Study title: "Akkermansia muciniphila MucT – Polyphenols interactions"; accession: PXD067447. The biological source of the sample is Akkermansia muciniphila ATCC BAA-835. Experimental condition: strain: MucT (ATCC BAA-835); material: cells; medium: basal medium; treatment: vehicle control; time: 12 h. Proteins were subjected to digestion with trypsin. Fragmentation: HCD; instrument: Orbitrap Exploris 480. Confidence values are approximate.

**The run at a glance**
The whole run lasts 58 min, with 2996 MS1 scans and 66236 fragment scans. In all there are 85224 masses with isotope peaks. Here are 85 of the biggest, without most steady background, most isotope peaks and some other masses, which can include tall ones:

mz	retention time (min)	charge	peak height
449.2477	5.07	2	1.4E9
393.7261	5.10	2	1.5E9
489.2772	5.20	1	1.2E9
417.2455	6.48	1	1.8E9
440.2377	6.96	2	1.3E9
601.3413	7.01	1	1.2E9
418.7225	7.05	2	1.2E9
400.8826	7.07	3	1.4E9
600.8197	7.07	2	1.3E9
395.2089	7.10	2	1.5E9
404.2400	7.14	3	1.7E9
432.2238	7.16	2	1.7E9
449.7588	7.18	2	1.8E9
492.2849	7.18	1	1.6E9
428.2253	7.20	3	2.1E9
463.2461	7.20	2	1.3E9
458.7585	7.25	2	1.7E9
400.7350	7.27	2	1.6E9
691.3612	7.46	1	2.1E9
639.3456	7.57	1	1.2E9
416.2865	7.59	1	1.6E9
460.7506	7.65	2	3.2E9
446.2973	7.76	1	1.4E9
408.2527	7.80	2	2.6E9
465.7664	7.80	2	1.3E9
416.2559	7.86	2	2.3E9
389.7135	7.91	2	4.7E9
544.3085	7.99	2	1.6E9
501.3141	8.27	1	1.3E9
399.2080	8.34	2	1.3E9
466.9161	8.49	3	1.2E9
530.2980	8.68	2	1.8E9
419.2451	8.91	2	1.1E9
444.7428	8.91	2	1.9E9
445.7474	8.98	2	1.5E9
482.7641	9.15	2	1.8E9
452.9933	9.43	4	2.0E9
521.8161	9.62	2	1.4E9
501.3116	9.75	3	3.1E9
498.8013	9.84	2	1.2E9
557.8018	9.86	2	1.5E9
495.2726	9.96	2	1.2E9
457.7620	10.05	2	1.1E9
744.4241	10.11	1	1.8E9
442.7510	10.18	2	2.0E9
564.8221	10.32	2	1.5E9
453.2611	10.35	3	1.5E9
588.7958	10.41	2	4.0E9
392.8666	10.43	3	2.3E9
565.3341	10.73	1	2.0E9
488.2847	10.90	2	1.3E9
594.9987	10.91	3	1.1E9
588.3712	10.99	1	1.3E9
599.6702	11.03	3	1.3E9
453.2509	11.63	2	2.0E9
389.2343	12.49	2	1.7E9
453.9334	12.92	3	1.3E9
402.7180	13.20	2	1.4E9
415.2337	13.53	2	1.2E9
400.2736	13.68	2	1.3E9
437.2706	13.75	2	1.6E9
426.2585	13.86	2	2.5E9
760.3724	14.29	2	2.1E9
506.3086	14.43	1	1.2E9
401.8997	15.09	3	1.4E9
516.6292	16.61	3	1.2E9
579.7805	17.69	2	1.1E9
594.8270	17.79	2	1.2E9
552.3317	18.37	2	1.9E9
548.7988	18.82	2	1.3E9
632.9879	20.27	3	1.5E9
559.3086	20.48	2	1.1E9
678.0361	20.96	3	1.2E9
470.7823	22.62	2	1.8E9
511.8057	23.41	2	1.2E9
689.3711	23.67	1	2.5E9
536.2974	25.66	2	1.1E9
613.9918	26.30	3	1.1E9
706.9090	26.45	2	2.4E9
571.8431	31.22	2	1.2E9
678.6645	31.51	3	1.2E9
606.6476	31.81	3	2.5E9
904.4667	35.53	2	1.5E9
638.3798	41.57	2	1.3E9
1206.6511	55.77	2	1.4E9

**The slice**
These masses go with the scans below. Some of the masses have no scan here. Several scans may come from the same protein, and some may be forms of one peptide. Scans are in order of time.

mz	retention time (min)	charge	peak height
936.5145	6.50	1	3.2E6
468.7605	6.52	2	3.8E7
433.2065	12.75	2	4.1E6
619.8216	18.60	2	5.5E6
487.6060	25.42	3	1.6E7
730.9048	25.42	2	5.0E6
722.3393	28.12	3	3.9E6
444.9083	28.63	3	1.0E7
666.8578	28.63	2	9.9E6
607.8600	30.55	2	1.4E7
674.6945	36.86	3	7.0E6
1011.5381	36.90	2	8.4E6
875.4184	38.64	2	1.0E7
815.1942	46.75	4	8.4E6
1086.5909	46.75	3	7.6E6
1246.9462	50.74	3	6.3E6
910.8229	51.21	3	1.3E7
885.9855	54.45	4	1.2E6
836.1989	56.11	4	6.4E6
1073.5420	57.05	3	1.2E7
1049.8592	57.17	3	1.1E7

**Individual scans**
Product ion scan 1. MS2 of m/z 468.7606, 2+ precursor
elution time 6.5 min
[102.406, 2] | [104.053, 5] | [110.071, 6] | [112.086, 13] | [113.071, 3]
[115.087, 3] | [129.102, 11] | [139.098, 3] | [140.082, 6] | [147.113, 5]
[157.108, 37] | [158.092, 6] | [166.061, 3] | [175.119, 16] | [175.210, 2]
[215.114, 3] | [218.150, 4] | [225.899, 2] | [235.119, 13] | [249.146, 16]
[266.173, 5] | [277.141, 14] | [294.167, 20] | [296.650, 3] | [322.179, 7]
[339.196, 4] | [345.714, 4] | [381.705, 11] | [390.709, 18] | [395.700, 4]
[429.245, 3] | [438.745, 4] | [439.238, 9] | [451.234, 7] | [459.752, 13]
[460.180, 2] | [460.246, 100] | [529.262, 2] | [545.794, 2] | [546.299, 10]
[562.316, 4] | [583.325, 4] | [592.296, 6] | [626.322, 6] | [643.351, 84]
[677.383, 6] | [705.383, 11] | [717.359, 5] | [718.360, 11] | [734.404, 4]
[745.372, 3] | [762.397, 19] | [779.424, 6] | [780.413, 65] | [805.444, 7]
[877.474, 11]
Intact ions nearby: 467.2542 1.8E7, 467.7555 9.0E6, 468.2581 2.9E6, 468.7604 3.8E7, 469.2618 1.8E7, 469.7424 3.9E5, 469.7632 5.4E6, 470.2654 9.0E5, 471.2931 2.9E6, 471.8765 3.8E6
Best match: RHPGGSLGR
Conf.: near certain, 99%
Next best: n/a
Peak labels: 110.071 Imm-H, 112.086 Imm-R-NH3, 157.108 y1-H2O+, 158.092 y1-NH3+, 175.119 y1+, 215.114 y2-NH3+, 235.119 int. HP, 266.173 a2+, 277.141 b2-NH3+, 294.167 b2+, 296.650 b6++, 322.179 y7++, 381.705 b8++, 390.709 y8++, 459.752 parent-H2O++, 460.246 parent-NH3++, 546.299 y6+, 592.296 b6+, 626.322 y7-NH3+, 643.351 y7+, 677.383 a7+, 705.383 b7+, 734.404 a8+, 745.372 b8-NH3+, 762.397 b8+, 780.413 y8+

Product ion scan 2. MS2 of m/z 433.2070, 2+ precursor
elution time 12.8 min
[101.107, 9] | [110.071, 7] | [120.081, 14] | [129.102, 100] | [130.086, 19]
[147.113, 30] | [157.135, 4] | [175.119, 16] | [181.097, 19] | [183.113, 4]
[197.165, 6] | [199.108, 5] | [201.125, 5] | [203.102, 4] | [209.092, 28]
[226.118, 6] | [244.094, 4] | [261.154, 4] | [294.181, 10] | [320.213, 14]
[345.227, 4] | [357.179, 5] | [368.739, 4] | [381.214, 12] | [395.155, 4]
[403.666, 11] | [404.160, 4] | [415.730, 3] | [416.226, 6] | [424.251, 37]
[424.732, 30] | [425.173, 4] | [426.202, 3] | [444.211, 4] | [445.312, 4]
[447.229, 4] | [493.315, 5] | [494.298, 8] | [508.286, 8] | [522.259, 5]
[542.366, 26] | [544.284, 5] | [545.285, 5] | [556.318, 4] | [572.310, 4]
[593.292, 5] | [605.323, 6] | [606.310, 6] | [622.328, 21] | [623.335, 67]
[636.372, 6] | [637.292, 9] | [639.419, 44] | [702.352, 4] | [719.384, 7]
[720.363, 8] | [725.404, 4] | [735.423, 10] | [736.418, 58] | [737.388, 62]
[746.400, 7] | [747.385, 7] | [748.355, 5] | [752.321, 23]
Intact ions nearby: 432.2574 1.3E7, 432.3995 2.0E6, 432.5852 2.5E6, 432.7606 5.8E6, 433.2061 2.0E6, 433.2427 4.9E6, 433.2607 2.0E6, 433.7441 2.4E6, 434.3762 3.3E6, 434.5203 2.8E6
Best match: LDDNFNK
Conf.: very likely, 90%
Next best: n/a
Peak labels: 101.107 Imm-K, 120.081 Imm-F, 129.102 y1-H2O+, 130.086 y1-NH3+, 147.113 y1+, 201.125 a2+, 261.154 y2+, 522.259 y4+, 637.292 y5+, 752.321 y6+

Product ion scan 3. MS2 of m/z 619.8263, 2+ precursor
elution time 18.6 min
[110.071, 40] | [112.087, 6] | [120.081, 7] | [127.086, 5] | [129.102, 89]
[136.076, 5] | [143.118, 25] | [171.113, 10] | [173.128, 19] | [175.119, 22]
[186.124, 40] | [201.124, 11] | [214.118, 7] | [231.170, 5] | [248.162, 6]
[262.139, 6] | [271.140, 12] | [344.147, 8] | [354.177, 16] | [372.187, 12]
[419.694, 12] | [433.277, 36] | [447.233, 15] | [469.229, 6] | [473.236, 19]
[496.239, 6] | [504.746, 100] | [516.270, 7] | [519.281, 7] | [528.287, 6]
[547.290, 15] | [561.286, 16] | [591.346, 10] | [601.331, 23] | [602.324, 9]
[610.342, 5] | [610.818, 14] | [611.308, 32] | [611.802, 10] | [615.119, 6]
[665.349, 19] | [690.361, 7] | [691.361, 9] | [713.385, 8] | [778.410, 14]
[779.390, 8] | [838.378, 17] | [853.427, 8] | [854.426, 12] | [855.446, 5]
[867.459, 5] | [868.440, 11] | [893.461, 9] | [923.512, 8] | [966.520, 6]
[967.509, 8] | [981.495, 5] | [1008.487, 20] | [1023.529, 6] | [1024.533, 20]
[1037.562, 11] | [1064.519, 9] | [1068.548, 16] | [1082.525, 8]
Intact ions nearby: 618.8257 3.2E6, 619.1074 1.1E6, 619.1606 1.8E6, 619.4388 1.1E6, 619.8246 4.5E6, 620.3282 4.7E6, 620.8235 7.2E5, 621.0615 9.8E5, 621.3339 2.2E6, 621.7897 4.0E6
Best match: AVSNRHIDDLV
Conf.: near certain, 99%
Next best: n/a
Peak labels: 110.071 Imm-H, 112.087 Imm-R-NH3, 143.118 a2+, 171.113 b2+, 231.170 y2+, 344.147 int. IDD, 354.177 b4-H2O+, 372.187 b4+, 447.233 b8++, 496.239 b9-NH3++, 504.746 b9++, 528.287 b5+, 561.286 b10++, 610.818 parent-H2O++, 611.308 parent-NH3++, 665.349 b6+, 867.459 y7+, 893.461 b8+, 1008.487 b9+, 1068.548 y9+

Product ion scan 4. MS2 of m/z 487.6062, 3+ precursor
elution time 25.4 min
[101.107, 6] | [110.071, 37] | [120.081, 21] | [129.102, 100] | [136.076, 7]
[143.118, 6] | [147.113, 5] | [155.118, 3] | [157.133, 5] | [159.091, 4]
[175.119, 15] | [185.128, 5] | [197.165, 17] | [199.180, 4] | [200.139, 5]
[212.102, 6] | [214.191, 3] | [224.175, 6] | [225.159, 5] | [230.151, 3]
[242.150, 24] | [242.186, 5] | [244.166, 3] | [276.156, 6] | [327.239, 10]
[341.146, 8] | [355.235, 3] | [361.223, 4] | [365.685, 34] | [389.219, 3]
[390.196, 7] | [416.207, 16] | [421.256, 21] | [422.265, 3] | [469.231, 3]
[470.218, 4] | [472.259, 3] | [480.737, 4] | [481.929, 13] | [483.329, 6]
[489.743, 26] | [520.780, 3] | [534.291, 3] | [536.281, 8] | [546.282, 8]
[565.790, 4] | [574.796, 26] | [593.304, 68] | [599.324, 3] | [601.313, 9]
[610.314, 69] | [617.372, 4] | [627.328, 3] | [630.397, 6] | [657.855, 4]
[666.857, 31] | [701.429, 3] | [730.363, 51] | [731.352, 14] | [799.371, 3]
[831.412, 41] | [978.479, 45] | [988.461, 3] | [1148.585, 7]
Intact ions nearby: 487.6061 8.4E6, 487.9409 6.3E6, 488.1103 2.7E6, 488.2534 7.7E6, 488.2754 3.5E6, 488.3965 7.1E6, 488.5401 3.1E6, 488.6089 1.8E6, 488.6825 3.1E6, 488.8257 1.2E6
Best match: KLAGIFTHGDFVR
Conf.: near certain, 99%
Next best: n/a
Peak labels: 101.107 a1+, 110.071 Imm-H, 120.081 Imm-F, 157.133 int. LA-CO, 175.119 y1+, 185.128 int. LA, 214.191 a2+, 224.175 b2-H2O+, 225.159 b2-NH3+, 242.150 int. LAG, 242.186 b2+, 355.235 int. LAGI, 365.685 y6++, 389.219 int. AGIF, 416.207 y7++, 421.256 y3+, 480.737 y8-H2O++, 481.929 parent-NH3+++, 483.329 b5+, 489.743 y8++, 520.780 b10++, 536.281 y4+, 546.282 y9++, 565.790 y10-H2O++, 574.796 y10++, 593.304 y5+, 601.313 y11-H2O++, 610.314 y11++, 630.397 b6+, 657.855 y12-H2O++, 666.857 y12++, 730.363 y6+, 831.412 y7+, 978.479 y8+, 1148.585 y10+

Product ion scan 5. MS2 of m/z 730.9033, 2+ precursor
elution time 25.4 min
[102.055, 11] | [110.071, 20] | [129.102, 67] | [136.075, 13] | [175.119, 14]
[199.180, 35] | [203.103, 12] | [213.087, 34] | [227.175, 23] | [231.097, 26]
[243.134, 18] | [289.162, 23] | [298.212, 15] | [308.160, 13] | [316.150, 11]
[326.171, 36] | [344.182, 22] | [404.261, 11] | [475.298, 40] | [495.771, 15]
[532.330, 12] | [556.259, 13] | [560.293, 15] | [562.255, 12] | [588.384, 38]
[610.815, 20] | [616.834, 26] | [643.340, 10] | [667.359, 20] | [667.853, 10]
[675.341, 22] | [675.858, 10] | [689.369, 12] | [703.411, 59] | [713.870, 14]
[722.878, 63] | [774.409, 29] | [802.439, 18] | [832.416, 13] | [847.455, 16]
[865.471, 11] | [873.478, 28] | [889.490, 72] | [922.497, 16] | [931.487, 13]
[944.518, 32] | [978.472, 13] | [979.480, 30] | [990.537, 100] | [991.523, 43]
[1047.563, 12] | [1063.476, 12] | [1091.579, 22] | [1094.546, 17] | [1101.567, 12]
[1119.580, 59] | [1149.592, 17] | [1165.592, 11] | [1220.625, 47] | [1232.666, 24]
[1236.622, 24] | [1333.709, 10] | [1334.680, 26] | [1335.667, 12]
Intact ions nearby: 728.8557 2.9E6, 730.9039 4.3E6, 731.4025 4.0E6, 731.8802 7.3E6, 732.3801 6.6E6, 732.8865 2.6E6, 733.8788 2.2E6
Best match: KLAGIFTHGDFVR
Conf.: likely, 70%
Next best: n/a
Peak labels: 110.071 Imm-H, 175.119 y1+, 978.472 y8+, 1091.579 y9+

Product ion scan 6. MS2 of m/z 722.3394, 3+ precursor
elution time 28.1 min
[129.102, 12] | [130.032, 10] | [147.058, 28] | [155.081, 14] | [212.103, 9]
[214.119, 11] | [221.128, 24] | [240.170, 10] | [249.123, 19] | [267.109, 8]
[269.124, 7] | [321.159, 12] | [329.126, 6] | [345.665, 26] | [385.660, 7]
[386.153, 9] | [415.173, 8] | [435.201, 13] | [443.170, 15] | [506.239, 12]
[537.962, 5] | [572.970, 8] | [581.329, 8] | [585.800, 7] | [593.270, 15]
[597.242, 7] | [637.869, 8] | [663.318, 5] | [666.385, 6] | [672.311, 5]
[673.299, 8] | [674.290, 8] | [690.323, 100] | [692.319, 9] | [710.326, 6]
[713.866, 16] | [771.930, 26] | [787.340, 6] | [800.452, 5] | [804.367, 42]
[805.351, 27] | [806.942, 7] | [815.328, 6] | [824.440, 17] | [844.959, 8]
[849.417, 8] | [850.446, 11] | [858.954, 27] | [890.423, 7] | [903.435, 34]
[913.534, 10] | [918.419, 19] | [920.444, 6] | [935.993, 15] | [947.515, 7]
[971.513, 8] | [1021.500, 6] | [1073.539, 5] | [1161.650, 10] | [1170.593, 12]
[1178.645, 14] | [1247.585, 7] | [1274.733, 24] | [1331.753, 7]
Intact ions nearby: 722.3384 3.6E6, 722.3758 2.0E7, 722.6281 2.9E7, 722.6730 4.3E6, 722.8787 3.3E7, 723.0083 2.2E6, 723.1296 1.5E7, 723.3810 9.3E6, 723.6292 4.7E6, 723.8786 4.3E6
Best match: RGEEMAMLPETASVNDC[Propionamide]LK
Conf.: long shot, 35%
Next best: n/a
Peak labels: 129.102 y1-H2O+, 663.318 y5+, 674.290 b6+, 849.417 y7+, 890.423 a8+, 903.435 y8-NH3+, 918.419 b8+, 920.444 y8+, 1021.500 y9+, 1247.585 y11+

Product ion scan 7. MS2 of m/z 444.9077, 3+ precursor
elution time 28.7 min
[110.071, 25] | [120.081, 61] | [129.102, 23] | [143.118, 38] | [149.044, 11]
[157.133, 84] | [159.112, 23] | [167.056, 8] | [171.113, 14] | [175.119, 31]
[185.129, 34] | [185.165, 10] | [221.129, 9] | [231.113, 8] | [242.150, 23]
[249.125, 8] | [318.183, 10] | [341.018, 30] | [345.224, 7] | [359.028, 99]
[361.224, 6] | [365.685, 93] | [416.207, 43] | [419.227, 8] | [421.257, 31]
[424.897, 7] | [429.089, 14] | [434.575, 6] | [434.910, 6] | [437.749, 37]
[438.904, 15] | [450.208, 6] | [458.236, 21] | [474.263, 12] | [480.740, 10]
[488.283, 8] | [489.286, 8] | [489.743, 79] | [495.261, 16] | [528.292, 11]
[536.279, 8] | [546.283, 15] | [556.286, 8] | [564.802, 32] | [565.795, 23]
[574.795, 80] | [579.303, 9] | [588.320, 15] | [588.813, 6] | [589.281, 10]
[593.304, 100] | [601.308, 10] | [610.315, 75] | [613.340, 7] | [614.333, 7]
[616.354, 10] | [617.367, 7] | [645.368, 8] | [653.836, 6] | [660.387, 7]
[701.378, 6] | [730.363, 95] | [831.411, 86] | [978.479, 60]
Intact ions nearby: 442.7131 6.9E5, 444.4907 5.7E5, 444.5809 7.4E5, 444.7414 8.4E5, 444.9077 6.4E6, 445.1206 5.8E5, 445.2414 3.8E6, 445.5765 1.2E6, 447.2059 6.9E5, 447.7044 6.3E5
Relative to scan 4, this peptide measures about 128.10 Da lighter. Recurring here: that scan's y6++, y7+, y7++, y8+, y8++, y9++, y10++ and y11++.
Best match: LAGIFTHGDFVR
Conf.: near certain, 99%
Next best: n/a
Peak labels: 110.071 Imm-H, 120.081 Imm-F, 143.118 int. GI-CO, 157.133 a2+, 171.113 int. GI, 175.119 y1+, 185.129 b2+, 221.129 int. FT-CO, 231.113 int. FT-H2O, 242.150 b3+, 249.125 int. FT, 318.183 int. GIF, 365.685 y6++, 416.207 y7++, 419.227 int. GIFT, 421.257 y3+, 438.904 parent-H2O+++, 480.740 y8-H2O++, 489.743 y8++, 536.279 y4+, 546.283 y9++, 565.795 y10-H2O++, 574.795 y10++, 593.304 y5+, 601.308 y11-H2O++, 610.315 y11++, 730.363 y6+, 831.411 y7+, 978.479 y8+

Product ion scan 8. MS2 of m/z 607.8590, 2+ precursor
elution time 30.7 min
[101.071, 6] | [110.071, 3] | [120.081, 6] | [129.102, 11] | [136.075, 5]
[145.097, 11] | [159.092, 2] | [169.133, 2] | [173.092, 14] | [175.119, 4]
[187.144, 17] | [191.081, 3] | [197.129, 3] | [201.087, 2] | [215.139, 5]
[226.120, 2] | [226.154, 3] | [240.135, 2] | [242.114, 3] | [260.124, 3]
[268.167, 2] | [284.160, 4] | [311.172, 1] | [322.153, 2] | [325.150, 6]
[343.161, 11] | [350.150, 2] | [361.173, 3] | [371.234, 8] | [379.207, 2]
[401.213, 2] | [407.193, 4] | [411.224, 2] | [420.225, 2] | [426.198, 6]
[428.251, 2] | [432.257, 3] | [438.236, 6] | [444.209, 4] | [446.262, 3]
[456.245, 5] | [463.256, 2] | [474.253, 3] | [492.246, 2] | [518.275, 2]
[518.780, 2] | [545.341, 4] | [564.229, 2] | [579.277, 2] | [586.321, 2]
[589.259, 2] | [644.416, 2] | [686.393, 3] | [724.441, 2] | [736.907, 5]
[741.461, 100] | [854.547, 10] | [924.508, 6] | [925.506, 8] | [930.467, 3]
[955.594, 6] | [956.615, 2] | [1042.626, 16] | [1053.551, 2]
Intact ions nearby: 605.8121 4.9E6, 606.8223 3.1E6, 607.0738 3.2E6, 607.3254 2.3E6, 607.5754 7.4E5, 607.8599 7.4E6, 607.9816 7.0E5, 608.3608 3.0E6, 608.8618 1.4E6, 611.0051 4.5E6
Best match: TASTLPVISGLR
Conf.: near certain, 99%
Next best: n/a
Peak labels: 145.097 a2+, 169.133 int. PV-CO, 173.092 b2+, 175.119 y1+, 187.144 int. TL-CO, 197.129 int. PV, 215.139 int. TL, 242.114 b3-H2O+, 260.124 b3+, 343.161 b4-H2O+, 361.173 b4+, 371.234 y7++, 432.257 y4+, 446.262 a5+, 456.245 b5-H2O+, 474.253 b5+, 545.341 y5+, 644.416 y6+, 724.441 y7-NH3+, 741.461 y7+, 854.547 y8+, 955.594 y9+, 1042.626 y10+

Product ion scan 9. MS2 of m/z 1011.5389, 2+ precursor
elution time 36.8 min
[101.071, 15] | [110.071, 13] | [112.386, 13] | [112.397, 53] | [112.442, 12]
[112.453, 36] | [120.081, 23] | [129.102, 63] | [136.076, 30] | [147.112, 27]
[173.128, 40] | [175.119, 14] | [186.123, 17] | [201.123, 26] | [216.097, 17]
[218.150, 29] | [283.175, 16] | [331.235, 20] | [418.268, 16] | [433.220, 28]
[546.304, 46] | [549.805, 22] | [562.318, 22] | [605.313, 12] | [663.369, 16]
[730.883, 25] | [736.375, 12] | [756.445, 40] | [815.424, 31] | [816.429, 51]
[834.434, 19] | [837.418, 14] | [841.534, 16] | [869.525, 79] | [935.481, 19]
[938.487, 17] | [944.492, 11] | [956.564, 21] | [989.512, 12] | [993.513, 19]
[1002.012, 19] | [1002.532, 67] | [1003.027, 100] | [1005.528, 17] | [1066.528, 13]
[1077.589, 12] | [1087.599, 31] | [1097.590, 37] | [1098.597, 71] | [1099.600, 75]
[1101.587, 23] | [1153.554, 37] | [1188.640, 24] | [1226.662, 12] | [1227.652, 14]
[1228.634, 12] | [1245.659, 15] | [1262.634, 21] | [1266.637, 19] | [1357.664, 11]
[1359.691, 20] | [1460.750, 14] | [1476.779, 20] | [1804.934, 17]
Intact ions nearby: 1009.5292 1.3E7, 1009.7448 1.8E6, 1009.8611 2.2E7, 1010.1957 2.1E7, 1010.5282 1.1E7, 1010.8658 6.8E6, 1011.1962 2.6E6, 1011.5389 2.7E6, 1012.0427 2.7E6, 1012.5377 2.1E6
Best match: RFELPIISMTGNTGSSLAK
Conf.: near certain, 99%
Next best: n/a
Peak labels: 120.081 Imm-F, 129.102 y1-H2O+, 147.112 y1+, 201.123 y2-NH3+, 216.097 int. NT, 218.150 y2+, 331.235 y3+, 418.268 y4+, 433.220 b3+, 546.304 b4+, 562.318 y6+, 663.369 y7+, 730.883 b13++, 756.445 b6+, 816.429 y9-H2O+, 834.434 y9+, 837.418 b16-H2O++, 841.534 a7+, 869.525 b7+, 935.481 y10+, 938.487 b18++, 956.564 b8+, 1002.532 parent-H2O++, 1003.027 parent-NH3++, 1066.528 y11+, 1087.599 b9+, 1153.554 y12+, 1188.640 b10+, 1227.652 b11-H2O+, 1228.634 b11-NH3+, 1245.659 b11+, 1266.637 y13+, 1460.750 b13+, 1476.779 y15+, 1804.934 b17+

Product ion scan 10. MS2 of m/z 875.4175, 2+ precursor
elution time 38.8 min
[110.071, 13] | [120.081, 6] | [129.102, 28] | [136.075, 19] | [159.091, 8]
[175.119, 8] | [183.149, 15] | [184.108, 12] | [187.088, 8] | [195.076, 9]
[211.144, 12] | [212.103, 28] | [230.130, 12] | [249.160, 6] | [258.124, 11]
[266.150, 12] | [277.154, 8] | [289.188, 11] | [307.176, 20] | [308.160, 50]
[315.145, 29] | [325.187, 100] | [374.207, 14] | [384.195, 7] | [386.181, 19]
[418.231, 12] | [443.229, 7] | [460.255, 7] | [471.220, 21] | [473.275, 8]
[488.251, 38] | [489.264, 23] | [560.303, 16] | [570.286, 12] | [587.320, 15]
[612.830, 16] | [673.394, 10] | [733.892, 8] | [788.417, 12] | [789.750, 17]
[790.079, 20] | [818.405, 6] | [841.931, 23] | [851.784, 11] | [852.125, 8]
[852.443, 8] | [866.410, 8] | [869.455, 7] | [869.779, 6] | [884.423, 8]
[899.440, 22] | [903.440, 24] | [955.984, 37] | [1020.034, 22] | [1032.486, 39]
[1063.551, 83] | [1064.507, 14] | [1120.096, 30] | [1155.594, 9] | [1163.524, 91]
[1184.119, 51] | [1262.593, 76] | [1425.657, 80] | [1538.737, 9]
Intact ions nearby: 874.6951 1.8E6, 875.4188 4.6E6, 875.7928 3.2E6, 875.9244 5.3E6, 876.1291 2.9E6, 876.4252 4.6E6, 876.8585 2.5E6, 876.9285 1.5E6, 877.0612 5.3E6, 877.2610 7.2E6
Best match: NPIYVMEDDLAAEAAK
Conf.: very likely, 90%
Next best: n/a
Peak labels: 129.102 y1-H2O+, 136.075 Imm-Y, 183.149 int. PI-CO, 184.108 a2+, 195.076 b2-NH3+, 211.144 int. PI, 212.103 b2+, 249.160 int. IY-CO, 277.154 int. IY, 289.188 y3+, 307.176 b3-H2O+, 308.160 b3-NH3+, 325.187 b3+, 374.207 int. PIY, 418.231 y4+, 460.255 a4+, 471.220 b4-NH3+, 473.275 int. PIYV, 488.251 b4+, 489.264 y5+, 560.303 y6+, 570.286 b5-NH3+, 587.320 b5+, 673.394 y7+, 788.417 y8+, 818.405 y15++, 866.410 parent-H2O++, 903.440 y9+, 1032.486 y10+, 1163.524 y11+, 1262.593 y12+, 1425.657 y13+, 1538.737 y14+

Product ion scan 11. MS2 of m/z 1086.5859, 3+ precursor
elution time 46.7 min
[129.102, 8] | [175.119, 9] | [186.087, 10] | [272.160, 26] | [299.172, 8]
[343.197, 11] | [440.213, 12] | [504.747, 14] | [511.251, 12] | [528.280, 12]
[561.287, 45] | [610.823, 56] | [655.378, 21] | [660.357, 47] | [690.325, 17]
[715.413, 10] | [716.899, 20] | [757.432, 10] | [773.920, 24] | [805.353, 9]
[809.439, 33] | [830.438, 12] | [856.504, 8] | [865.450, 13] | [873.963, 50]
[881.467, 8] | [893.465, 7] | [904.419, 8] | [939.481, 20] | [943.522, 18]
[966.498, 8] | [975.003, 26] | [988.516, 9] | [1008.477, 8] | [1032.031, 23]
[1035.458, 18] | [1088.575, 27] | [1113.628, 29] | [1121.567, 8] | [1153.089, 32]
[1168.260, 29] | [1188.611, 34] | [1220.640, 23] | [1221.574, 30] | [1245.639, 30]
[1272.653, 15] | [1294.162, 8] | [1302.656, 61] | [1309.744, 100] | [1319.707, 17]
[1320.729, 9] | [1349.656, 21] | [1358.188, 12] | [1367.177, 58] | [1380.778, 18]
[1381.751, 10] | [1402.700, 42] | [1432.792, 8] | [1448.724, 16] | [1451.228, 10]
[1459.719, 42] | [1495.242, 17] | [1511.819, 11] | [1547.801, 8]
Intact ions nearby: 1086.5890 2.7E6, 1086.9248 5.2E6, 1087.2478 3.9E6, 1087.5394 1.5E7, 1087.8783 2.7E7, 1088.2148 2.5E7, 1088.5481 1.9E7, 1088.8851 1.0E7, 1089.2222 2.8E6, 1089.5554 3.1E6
Compared with scan 3, the neutral mass is about 2019.10 Da heavier. Shared peaks include that scan's b8+, b9++ and b10++.
Best match: AVSNRHIDDLVVLNAEMAPVGIIDLQDLAR
Conf.: near certain, 99%
Next best: n/a
Peak labels: 175.119 y1+, 186.087 int. NA, 299.172 int. LNA, 504.747 b9++, 561.287 b10++, 610.823 b11++, 655.378 y12++, 660.357 b12++, 715.413 y6+, 716.899 b13++, 773.920 b14++, 809.439 b15++, 830.438 y7+, 865.450 b16-NH3++, 873.963 b16++, 893.465 b8+, 939.481 b17++, 943.522 y8+, 975.003 b18++, 1113.628 y10+, 1121.567 b10+, 1220.640 b11+, 1309.744 y12+, 1319.707 b12+, 1380.778 y13+, 1432.792 b13+, 1511.819 y14+
Likely also present: SALANAENNAELSVDTLVVKSVMVDEGPTMR/3 at m/z 1087.55, with 272.160 b3+, 343.197 b4+, 528.280 b6+, 690.325 y6+, 805.353 y7+, 904.419 y8+, 1035.458 y9+, 1349.656 y12+, 1448.724 y13+, 1547.801 y14+

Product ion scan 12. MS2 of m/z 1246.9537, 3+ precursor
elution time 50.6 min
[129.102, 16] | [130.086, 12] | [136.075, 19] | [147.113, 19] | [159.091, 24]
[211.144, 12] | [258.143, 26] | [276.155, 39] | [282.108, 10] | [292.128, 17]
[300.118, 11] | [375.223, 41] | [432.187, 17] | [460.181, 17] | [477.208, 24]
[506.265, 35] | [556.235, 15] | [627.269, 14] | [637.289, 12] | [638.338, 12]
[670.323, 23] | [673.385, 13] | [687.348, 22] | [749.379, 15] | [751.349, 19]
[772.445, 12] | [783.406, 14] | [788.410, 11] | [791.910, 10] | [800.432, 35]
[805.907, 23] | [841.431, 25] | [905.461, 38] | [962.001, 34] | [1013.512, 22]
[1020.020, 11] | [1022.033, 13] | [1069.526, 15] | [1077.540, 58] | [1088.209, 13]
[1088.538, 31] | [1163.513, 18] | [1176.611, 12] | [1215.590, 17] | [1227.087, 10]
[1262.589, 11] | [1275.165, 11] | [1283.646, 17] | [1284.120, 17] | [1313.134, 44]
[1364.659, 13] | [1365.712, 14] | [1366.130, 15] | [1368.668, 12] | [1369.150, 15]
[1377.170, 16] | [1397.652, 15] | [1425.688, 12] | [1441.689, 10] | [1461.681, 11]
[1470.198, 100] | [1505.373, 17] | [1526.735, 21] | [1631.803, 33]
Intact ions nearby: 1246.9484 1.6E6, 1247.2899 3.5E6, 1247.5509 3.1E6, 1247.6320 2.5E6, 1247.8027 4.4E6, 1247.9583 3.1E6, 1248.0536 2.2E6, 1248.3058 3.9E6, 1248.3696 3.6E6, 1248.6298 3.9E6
Relative to scan 10, this peptide measures about 1989.02 Da heavier. The peaks in common include that scan's y7+, y8+, y11+ and y12+.
Best match: AYGANPLIGEQPVSGFMTRNPIYVMEDDLAAEAAK
Conf.: very likely, 90%
Next best: n/a
Peak labels: 129.102 y1-H2O+, 130.086 y1-NH3+, 136.075 Imm-Y, 147.113 y1+, 292.128 b3+, 460.181 b5-NH3+, 477.208 b5+, 670.323 b7-NH3+, 673.385 y7+, 687.348 b7+, 783.406 b8-NH3+, 788.410 y8+, 800.432 b8+, 1069.526 y19++, 1163.513 y11+, 1262.589 y12+, 1313.134 y24++, 1368.668 y25-NH3++, 1377.170 y25++, 1441.689 y26++, 1461.681 y27-NH3++, 1470.198 y27++, 1526.735 y28++, 1631.803 y30++

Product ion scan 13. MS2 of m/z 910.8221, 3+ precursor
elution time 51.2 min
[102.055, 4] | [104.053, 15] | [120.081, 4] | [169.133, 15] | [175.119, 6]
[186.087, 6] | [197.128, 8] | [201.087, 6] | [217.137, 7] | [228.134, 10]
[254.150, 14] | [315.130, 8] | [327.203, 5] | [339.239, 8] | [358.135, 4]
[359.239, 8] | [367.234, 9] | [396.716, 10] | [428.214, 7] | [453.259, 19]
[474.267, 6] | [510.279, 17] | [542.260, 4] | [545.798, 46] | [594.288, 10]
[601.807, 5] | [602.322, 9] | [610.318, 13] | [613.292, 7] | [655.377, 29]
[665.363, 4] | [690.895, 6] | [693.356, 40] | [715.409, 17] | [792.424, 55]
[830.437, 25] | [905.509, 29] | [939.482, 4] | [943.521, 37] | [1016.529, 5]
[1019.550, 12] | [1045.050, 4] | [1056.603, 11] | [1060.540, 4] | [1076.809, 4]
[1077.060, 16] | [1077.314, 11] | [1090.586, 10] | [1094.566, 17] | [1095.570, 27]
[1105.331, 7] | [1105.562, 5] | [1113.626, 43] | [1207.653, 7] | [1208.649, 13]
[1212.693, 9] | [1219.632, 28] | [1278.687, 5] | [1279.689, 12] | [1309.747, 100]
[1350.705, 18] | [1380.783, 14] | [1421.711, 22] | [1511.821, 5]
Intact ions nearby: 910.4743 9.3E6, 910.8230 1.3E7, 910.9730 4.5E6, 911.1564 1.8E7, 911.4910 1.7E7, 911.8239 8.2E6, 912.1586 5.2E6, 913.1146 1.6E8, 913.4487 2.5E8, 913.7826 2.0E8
Relative to scan 11, this peptide measures about 527.29 Da lighter. Recurring here: that scan's y6+, y7+, y8+, y10+, y12+, y12++, y13+ and y14+. Shifted by that mass, divided by the ion's charge: scan 11's b10+ to 594.288 (b5+ here), b11+ to 693.356 (b6+ here), b12+ to 792.424 (b7+ here), b12++ to 396.716 (b7++ here), b13+ to 905.509 (b8+ here).
Best match: HIDDLVVLNAEMAPVGIIDLQDLAR
Conf.: near certain, 99%
Next best: n/a
Peak labels: 102.055 Imm-E, 104.053 Imm-M, 169.133 int. PV-CO, 175.119 y1+, 186.087 int. NA, 197.128 int. PV, 201.087 int. AE, 228.134 int. LN, 254.150 int. PVG, 315.130 int. NAE, 327.203 int. VLN, 359.239 y3+, 367.234 int. PVGI, 396.716 b7++, 428.214 int. LNAE, 453.259 b8++, 474.267 y4+, 510.279 b9++, 545.798 b10++, 594.288 b5+, 601.807 b11-NH3++, 602.322 y5+, 610.318 b11++, 655.377 y12++, 665.363 a6+, 690.895 y13++, 693.356 b6+, 715.409 y6+, 792.424 b7+, 830.437 y7+, 905.509 b8+, 943.521 y8+, 1019.550 b9+, 1056.603 y9+, 1090.586 b10+, 1113.626 y10+, 1212.693 y11+, 1219.632 b11+, 1309.747 y12+, 1380.783 y13+, 1421.711 b13+, 1511.821 y14+

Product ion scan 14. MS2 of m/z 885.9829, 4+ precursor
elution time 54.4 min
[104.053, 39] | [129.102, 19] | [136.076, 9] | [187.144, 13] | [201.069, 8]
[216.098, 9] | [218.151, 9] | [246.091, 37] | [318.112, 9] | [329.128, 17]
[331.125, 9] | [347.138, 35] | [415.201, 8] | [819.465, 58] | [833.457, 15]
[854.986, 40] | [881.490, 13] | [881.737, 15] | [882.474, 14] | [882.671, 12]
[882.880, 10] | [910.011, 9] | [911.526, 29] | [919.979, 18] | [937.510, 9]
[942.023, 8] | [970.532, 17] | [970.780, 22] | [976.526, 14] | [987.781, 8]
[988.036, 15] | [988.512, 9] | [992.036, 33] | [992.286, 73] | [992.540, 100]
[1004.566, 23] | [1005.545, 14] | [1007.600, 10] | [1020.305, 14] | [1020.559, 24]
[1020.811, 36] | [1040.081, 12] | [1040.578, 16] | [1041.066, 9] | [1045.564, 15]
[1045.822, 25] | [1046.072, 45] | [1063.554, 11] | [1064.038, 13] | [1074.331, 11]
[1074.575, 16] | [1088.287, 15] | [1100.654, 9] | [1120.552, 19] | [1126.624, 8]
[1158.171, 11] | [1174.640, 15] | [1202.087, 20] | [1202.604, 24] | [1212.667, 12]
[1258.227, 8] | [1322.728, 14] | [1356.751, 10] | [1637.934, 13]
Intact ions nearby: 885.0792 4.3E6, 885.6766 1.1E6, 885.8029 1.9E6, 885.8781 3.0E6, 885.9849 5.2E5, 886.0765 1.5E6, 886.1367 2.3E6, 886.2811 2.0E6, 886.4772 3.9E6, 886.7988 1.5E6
Best match: KKLPSISLATVYNC[Propionamide]LEALVNHGLVNQVNFER
Conf.: toss-up, 40%
Next best: n/a
Peak labels: 129.102 b2++, 136.076 Imm-Y, 881.490 parent-H2O++++, 881.737 parent-NH3++++, 919.979 y16++, 976.526 y17++, 1063.554 y18++, 1120.552 y19++, 1174.640 b21-H2O++, 1202.087 y20++

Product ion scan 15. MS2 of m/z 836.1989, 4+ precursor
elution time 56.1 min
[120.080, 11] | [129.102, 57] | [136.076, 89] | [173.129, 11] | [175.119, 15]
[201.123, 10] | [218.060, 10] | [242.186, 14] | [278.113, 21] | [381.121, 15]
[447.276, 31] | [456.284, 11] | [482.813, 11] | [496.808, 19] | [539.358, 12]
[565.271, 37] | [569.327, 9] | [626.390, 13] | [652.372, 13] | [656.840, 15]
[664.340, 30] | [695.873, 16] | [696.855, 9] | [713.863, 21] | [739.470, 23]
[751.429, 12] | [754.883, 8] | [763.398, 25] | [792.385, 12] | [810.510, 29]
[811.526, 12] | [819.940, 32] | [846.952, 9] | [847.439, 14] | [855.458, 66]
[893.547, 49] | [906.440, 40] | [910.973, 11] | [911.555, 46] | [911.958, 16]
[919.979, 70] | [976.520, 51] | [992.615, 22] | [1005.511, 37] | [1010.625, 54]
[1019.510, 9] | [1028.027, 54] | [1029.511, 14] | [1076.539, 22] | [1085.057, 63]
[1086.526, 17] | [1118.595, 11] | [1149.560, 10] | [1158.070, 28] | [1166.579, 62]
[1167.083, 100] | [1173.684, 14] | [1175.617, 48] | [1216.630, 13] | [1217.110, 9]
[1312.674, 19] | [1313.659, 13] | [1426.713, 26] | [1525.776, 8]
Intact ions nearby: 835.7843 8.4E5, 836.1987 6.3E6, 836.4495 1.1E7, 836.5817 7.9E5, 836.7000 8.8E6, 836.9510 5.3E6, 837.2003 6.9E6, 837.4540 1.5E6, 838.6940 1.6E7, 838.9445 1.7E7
Best match: KLPSISLATVYNCLEALVNHGLVNQVNFER
Conf.: near certain, 99%
Next best: n/a
Peak labels: 120.080 Imm-F, 136.076 Imm-Y, 173.129 int. SI-CO, 175.119 y1+, 201.123 int. SI, 218.060 int. NC, 242.186 b2+, 278.113 int. YN, 381.121 int. YNC, 447.276 b9-H2O++, 456.284 b9++, 496.808 b10-H2O++, 539.358 b5+, 565.271 y4+, 569.327 int. PSISLA, 626.390 b6+, 656.840 y11++, 664.340 y5+, 695.873 b13++, 713.863 y12++, 739.470 b7+, 754.883 y13-NH3++, 763.398 y13++, 810.510 b8+, 819.940 y14++, 846.952 y15-NH3++, 855.458 y15++, 893.547 b9-H2O+, 906.440 y7+, 910.973 y16-H2O++, 911.555 b9+, 919.979 y16++, 976.520 y17++, 992.615 b10-H2O+, 1005.511 y8+, 1010.625 b10+, 1019.510 y18-NH3++, 1028.027 y18++, 1076.539 y19-NH3++, 1085.057 y19++, 1118.595 y9+, 1158.070 y20-NH3++, 1166.579 y20++, 1167.083 y20++ iso1, 1173.684 b11+, 1175.617 y10+, 1312.674 y11+, 1426.713 y12+, 1525.776 y13+

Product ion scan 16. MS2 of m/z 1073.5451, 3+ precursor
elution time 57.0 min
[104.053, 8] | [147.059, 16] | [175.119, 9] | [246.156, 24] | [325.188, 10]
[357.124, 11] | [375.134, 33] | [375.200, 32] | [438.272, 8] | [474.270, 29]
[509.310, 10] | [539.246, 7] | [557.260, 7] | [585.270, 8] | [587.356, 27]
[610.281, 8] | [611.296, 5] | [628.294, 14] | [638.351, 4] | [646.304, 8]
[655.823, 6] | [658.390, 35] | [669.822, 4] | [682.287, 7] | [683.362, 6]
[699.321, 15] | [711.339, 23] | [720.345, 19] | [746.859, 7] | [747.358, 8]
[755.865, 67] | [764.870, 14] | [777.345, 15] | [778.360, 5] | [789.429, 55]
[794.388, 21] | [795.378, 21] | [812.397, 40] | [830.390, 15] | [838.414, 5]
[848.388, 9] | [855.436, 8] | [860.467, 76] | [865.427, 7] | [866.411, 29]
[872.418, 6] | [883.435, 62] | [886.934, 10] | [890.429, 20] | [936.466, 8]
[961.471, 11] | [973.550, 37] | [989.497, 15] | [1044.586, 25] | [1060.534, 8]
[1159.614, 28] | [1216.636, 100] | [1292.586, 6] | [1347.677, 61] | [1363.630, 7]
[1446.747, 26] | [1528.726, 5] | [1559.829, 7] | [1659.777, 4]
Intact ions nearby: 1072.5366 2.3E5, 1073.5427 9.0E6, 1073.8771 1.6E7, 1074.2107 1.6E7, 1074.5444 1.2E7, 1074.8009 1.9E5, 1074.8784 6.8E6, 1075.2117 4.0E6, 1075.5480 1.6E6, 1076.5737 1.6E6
Best match: EAC[Propionamide]PLNLAPTSSTTAMLVMGDALAMALVEAR
Conf.: toss-up, 40%
Next best: n/a
Peak labels: 104.053 Imm-M, 175.119 y1+, 246.156 y2+, 325.188 int. PLN, 357.124 b3-H2O+, 375.134 b3+, 375.200 y3+, 438.272 int. PLNL, 474.270 y4+, 509.310 int. PLNLA, 585.270 b5+, 587.356 y5+, 658.390 y6+, 682.287 b6-NH3+, 789.429 y7+, 794.388 b7-H2O+, 795.378 b7-NH3+, 812.397 b7+, 855.436 a8+, 860.467 y8+, 865.427 b8-H2O+, 866.411 b8-NH3+, 883.435 b8+, 973.550 y9+, 1044.586 y10+, 1060.534 y21-H2O++, 1159.614 y11+, 1216.636 y12+, 1347.677 y13+, 1446.747 y14+, 1528.726 b15+, 1559.829 y15+, 1659.777 b16+

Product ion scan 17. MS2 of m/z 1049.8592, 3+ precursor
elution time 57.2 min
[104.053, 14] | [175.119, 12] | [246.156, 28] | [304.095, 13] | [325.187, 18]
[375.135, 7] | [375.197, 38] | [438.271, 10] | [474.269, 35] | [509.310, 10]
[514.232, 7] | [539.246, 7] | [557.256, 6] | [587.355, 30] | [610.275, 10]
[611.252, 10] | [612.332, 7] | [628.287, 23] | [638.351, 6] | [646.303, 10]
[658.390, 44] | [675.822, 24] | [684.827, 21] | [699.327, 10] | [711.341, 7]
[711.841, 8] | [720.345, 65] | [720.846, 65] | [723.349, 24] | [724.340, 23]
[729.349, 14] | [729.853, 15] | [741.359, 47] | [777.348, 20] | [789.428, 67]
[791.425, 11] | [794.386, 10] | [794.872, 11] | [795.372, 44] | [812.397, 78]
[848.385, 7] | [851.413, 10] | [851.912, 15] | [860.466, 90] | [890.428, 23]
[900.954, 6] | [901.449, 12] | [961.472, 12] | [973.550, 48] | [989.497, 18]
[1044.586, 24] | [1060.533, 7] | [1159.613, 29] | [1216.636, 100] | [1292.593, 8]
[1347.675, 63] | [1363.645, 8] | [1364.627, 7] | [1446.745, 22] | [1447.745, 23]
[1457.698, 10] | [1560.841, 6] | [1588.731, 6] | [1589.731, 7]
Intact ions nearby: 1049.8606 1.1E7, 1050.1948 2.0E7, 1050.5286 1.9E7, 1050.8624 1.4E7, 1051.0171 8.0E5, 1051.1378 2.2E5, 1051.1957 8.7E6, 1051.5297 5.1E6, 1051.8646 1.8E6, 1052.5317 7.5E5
Best match: EACPLNLAPTSSTTAMLVMGDALAMALVEAR
Conf.: near certain, 99%
Next best: n/a
Peak labels: 104.053 Imm-M, 175.119 y1+, 246.156 y2+, 304.095 b3+, 325.187 int. PLN, 375.135 int. MGDA, 375.197 y3+, 438.271 int. PLNL, 474.269 y4+, 509.310 int. PLNLA, 514.232 b5+, 587.355 y5+, 611.252 b6-NH3+, 658.390 y6+, 723.349 b7-H2O+, 724.340 b7-NH3+, 741.359 b7+, 789.428 y7+, 794.386 b8-H2O+, 795.372 b8-NH3+, 812.397 b8+, 860.466 y8+, 973.550 y9+, 1044.586 y10+, 1060.533 y21-H2O++, 1159.613 y11+, 1216.636 y12+, 1347.675 y13+, 1446.745 y14+, 1447.745 y14+ iso1, 1457.698 b15+, 1588.731 b16+, 1589.731 b16+ iso1

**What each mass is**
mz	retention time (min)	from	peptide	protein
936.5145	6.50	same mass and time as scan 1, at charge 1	RHPGGSLGR	KpsF/GutQ family protein (B2UNZ1)
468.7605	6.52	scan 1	RHPGGSLGR	KpsF/GutQ family protein (B2UNZ1)
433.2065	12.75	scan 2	LDDNFNK	KpsF/GutQ family protein (B2UNZ1)
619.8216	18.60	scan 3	AVSNRHIDDLV	KpsF/GutQ family protein (B2UNZ1)
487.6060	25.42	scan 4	KLAGIFTHGDFVR	KpsF/GutQ family protein (B2UNZ1)
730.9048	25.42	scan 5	KLAGIFTHGDFVR (uncertain)	KpsF/GutQ family protein (B2UNZ1), if the peptide is right
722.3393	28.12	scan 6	RGEEMAMLPETASVNDC[Propionamide]LK (only a guess)	KpsF/GutQ family protein (B2UNZ1), if the peptide is right
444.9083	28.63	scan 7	LAGIFTHGDFVR	KpsF/GutQ family protein (B2UNZ1)
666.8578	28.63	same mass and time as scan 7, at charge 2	LAGIFTHGDFVR	KpsF/GutQ family protein (B2UNZ1)
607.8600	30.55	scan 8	TASTLPVISGLR	Ferric uptake regulator, Fur family (B2UNV4)
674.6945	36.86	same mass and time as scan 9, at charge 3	RFELPIISMTGNTGSSLAK	KpsF/GutQ family protein (B2UNZ1)
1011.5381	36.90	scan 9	RFELPIISMTGNTGSSLAK	KpsF/GutQ family protein (B2UNZ1)
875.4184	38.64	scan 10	NPIYVMEDDLAAEAAK	KpsF/GutQ family protein (B2UNZ1)
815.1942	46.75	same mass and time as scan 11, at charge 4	AVSNRHIDDLVVLNAEMAPVGIIDLQDLAR	KpsF/GutQ family protein (B2UNZ1)
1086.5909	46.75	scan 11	AVSNRHIDDLVVLNAEMAPVGIIDLQDLAR	KpsF/GutQ family protein (B2UNZ1)
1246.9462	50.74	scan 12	AYGANPLIGEQPVSGFMTRNPIYVMEDDLAAEAAK	KpsF/GutQ family protein (B2UNZ1)
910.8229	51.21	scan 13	HIDDLVVLNAEMAPVGIIDLQDLAR	KpsF/GutQ family protein (B2UNZ1)
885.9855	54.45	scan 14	KKLPSISLATVYNC[Propionamide]LEALVNHGLVNQVNFER (only a guess)	Ferric uptake regulator, Fur family (B2UNV4), if the peptide is right
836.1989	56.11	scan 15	KLPSISLATVYNCLEALVNHGLVNQVNFER	Ferric uptake regulator, Fur family (B2UNV4)
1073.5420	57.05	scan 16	EAC[Propionamide]PLNLAPTSSTTAMLVMGDALAMALVEAR (only a guess)	KpsF/GutQ family protein (B2UNZ1), if the peptide is right
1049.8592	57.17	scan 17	EACPLNLAPTSSTTAMLVMGDALAMALVEAR	KpsF/GutQ family protein (B2UNZ1)

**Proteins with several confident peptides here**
- Scans 1, 2, 3, 4, 7, 9, 10, 11, 12, 13 and 17: 11 peptides of KpsF/GutQ family protein (Amuc_0523, B2UNZ1). These scans cover residues 25-31, 115-133, 146-176, 186-194 and 242-319 of its 323 residues. Scans 5, 6 and 16 may belong here too.
- Scans 8 and 15: 2 peptides of Ferric uptake regulator, Fur family (Amuc_0486, B2UNV4). These scans cover residues 13-24 and 55-84 of its 146 residues. Scan 14 may belong here too.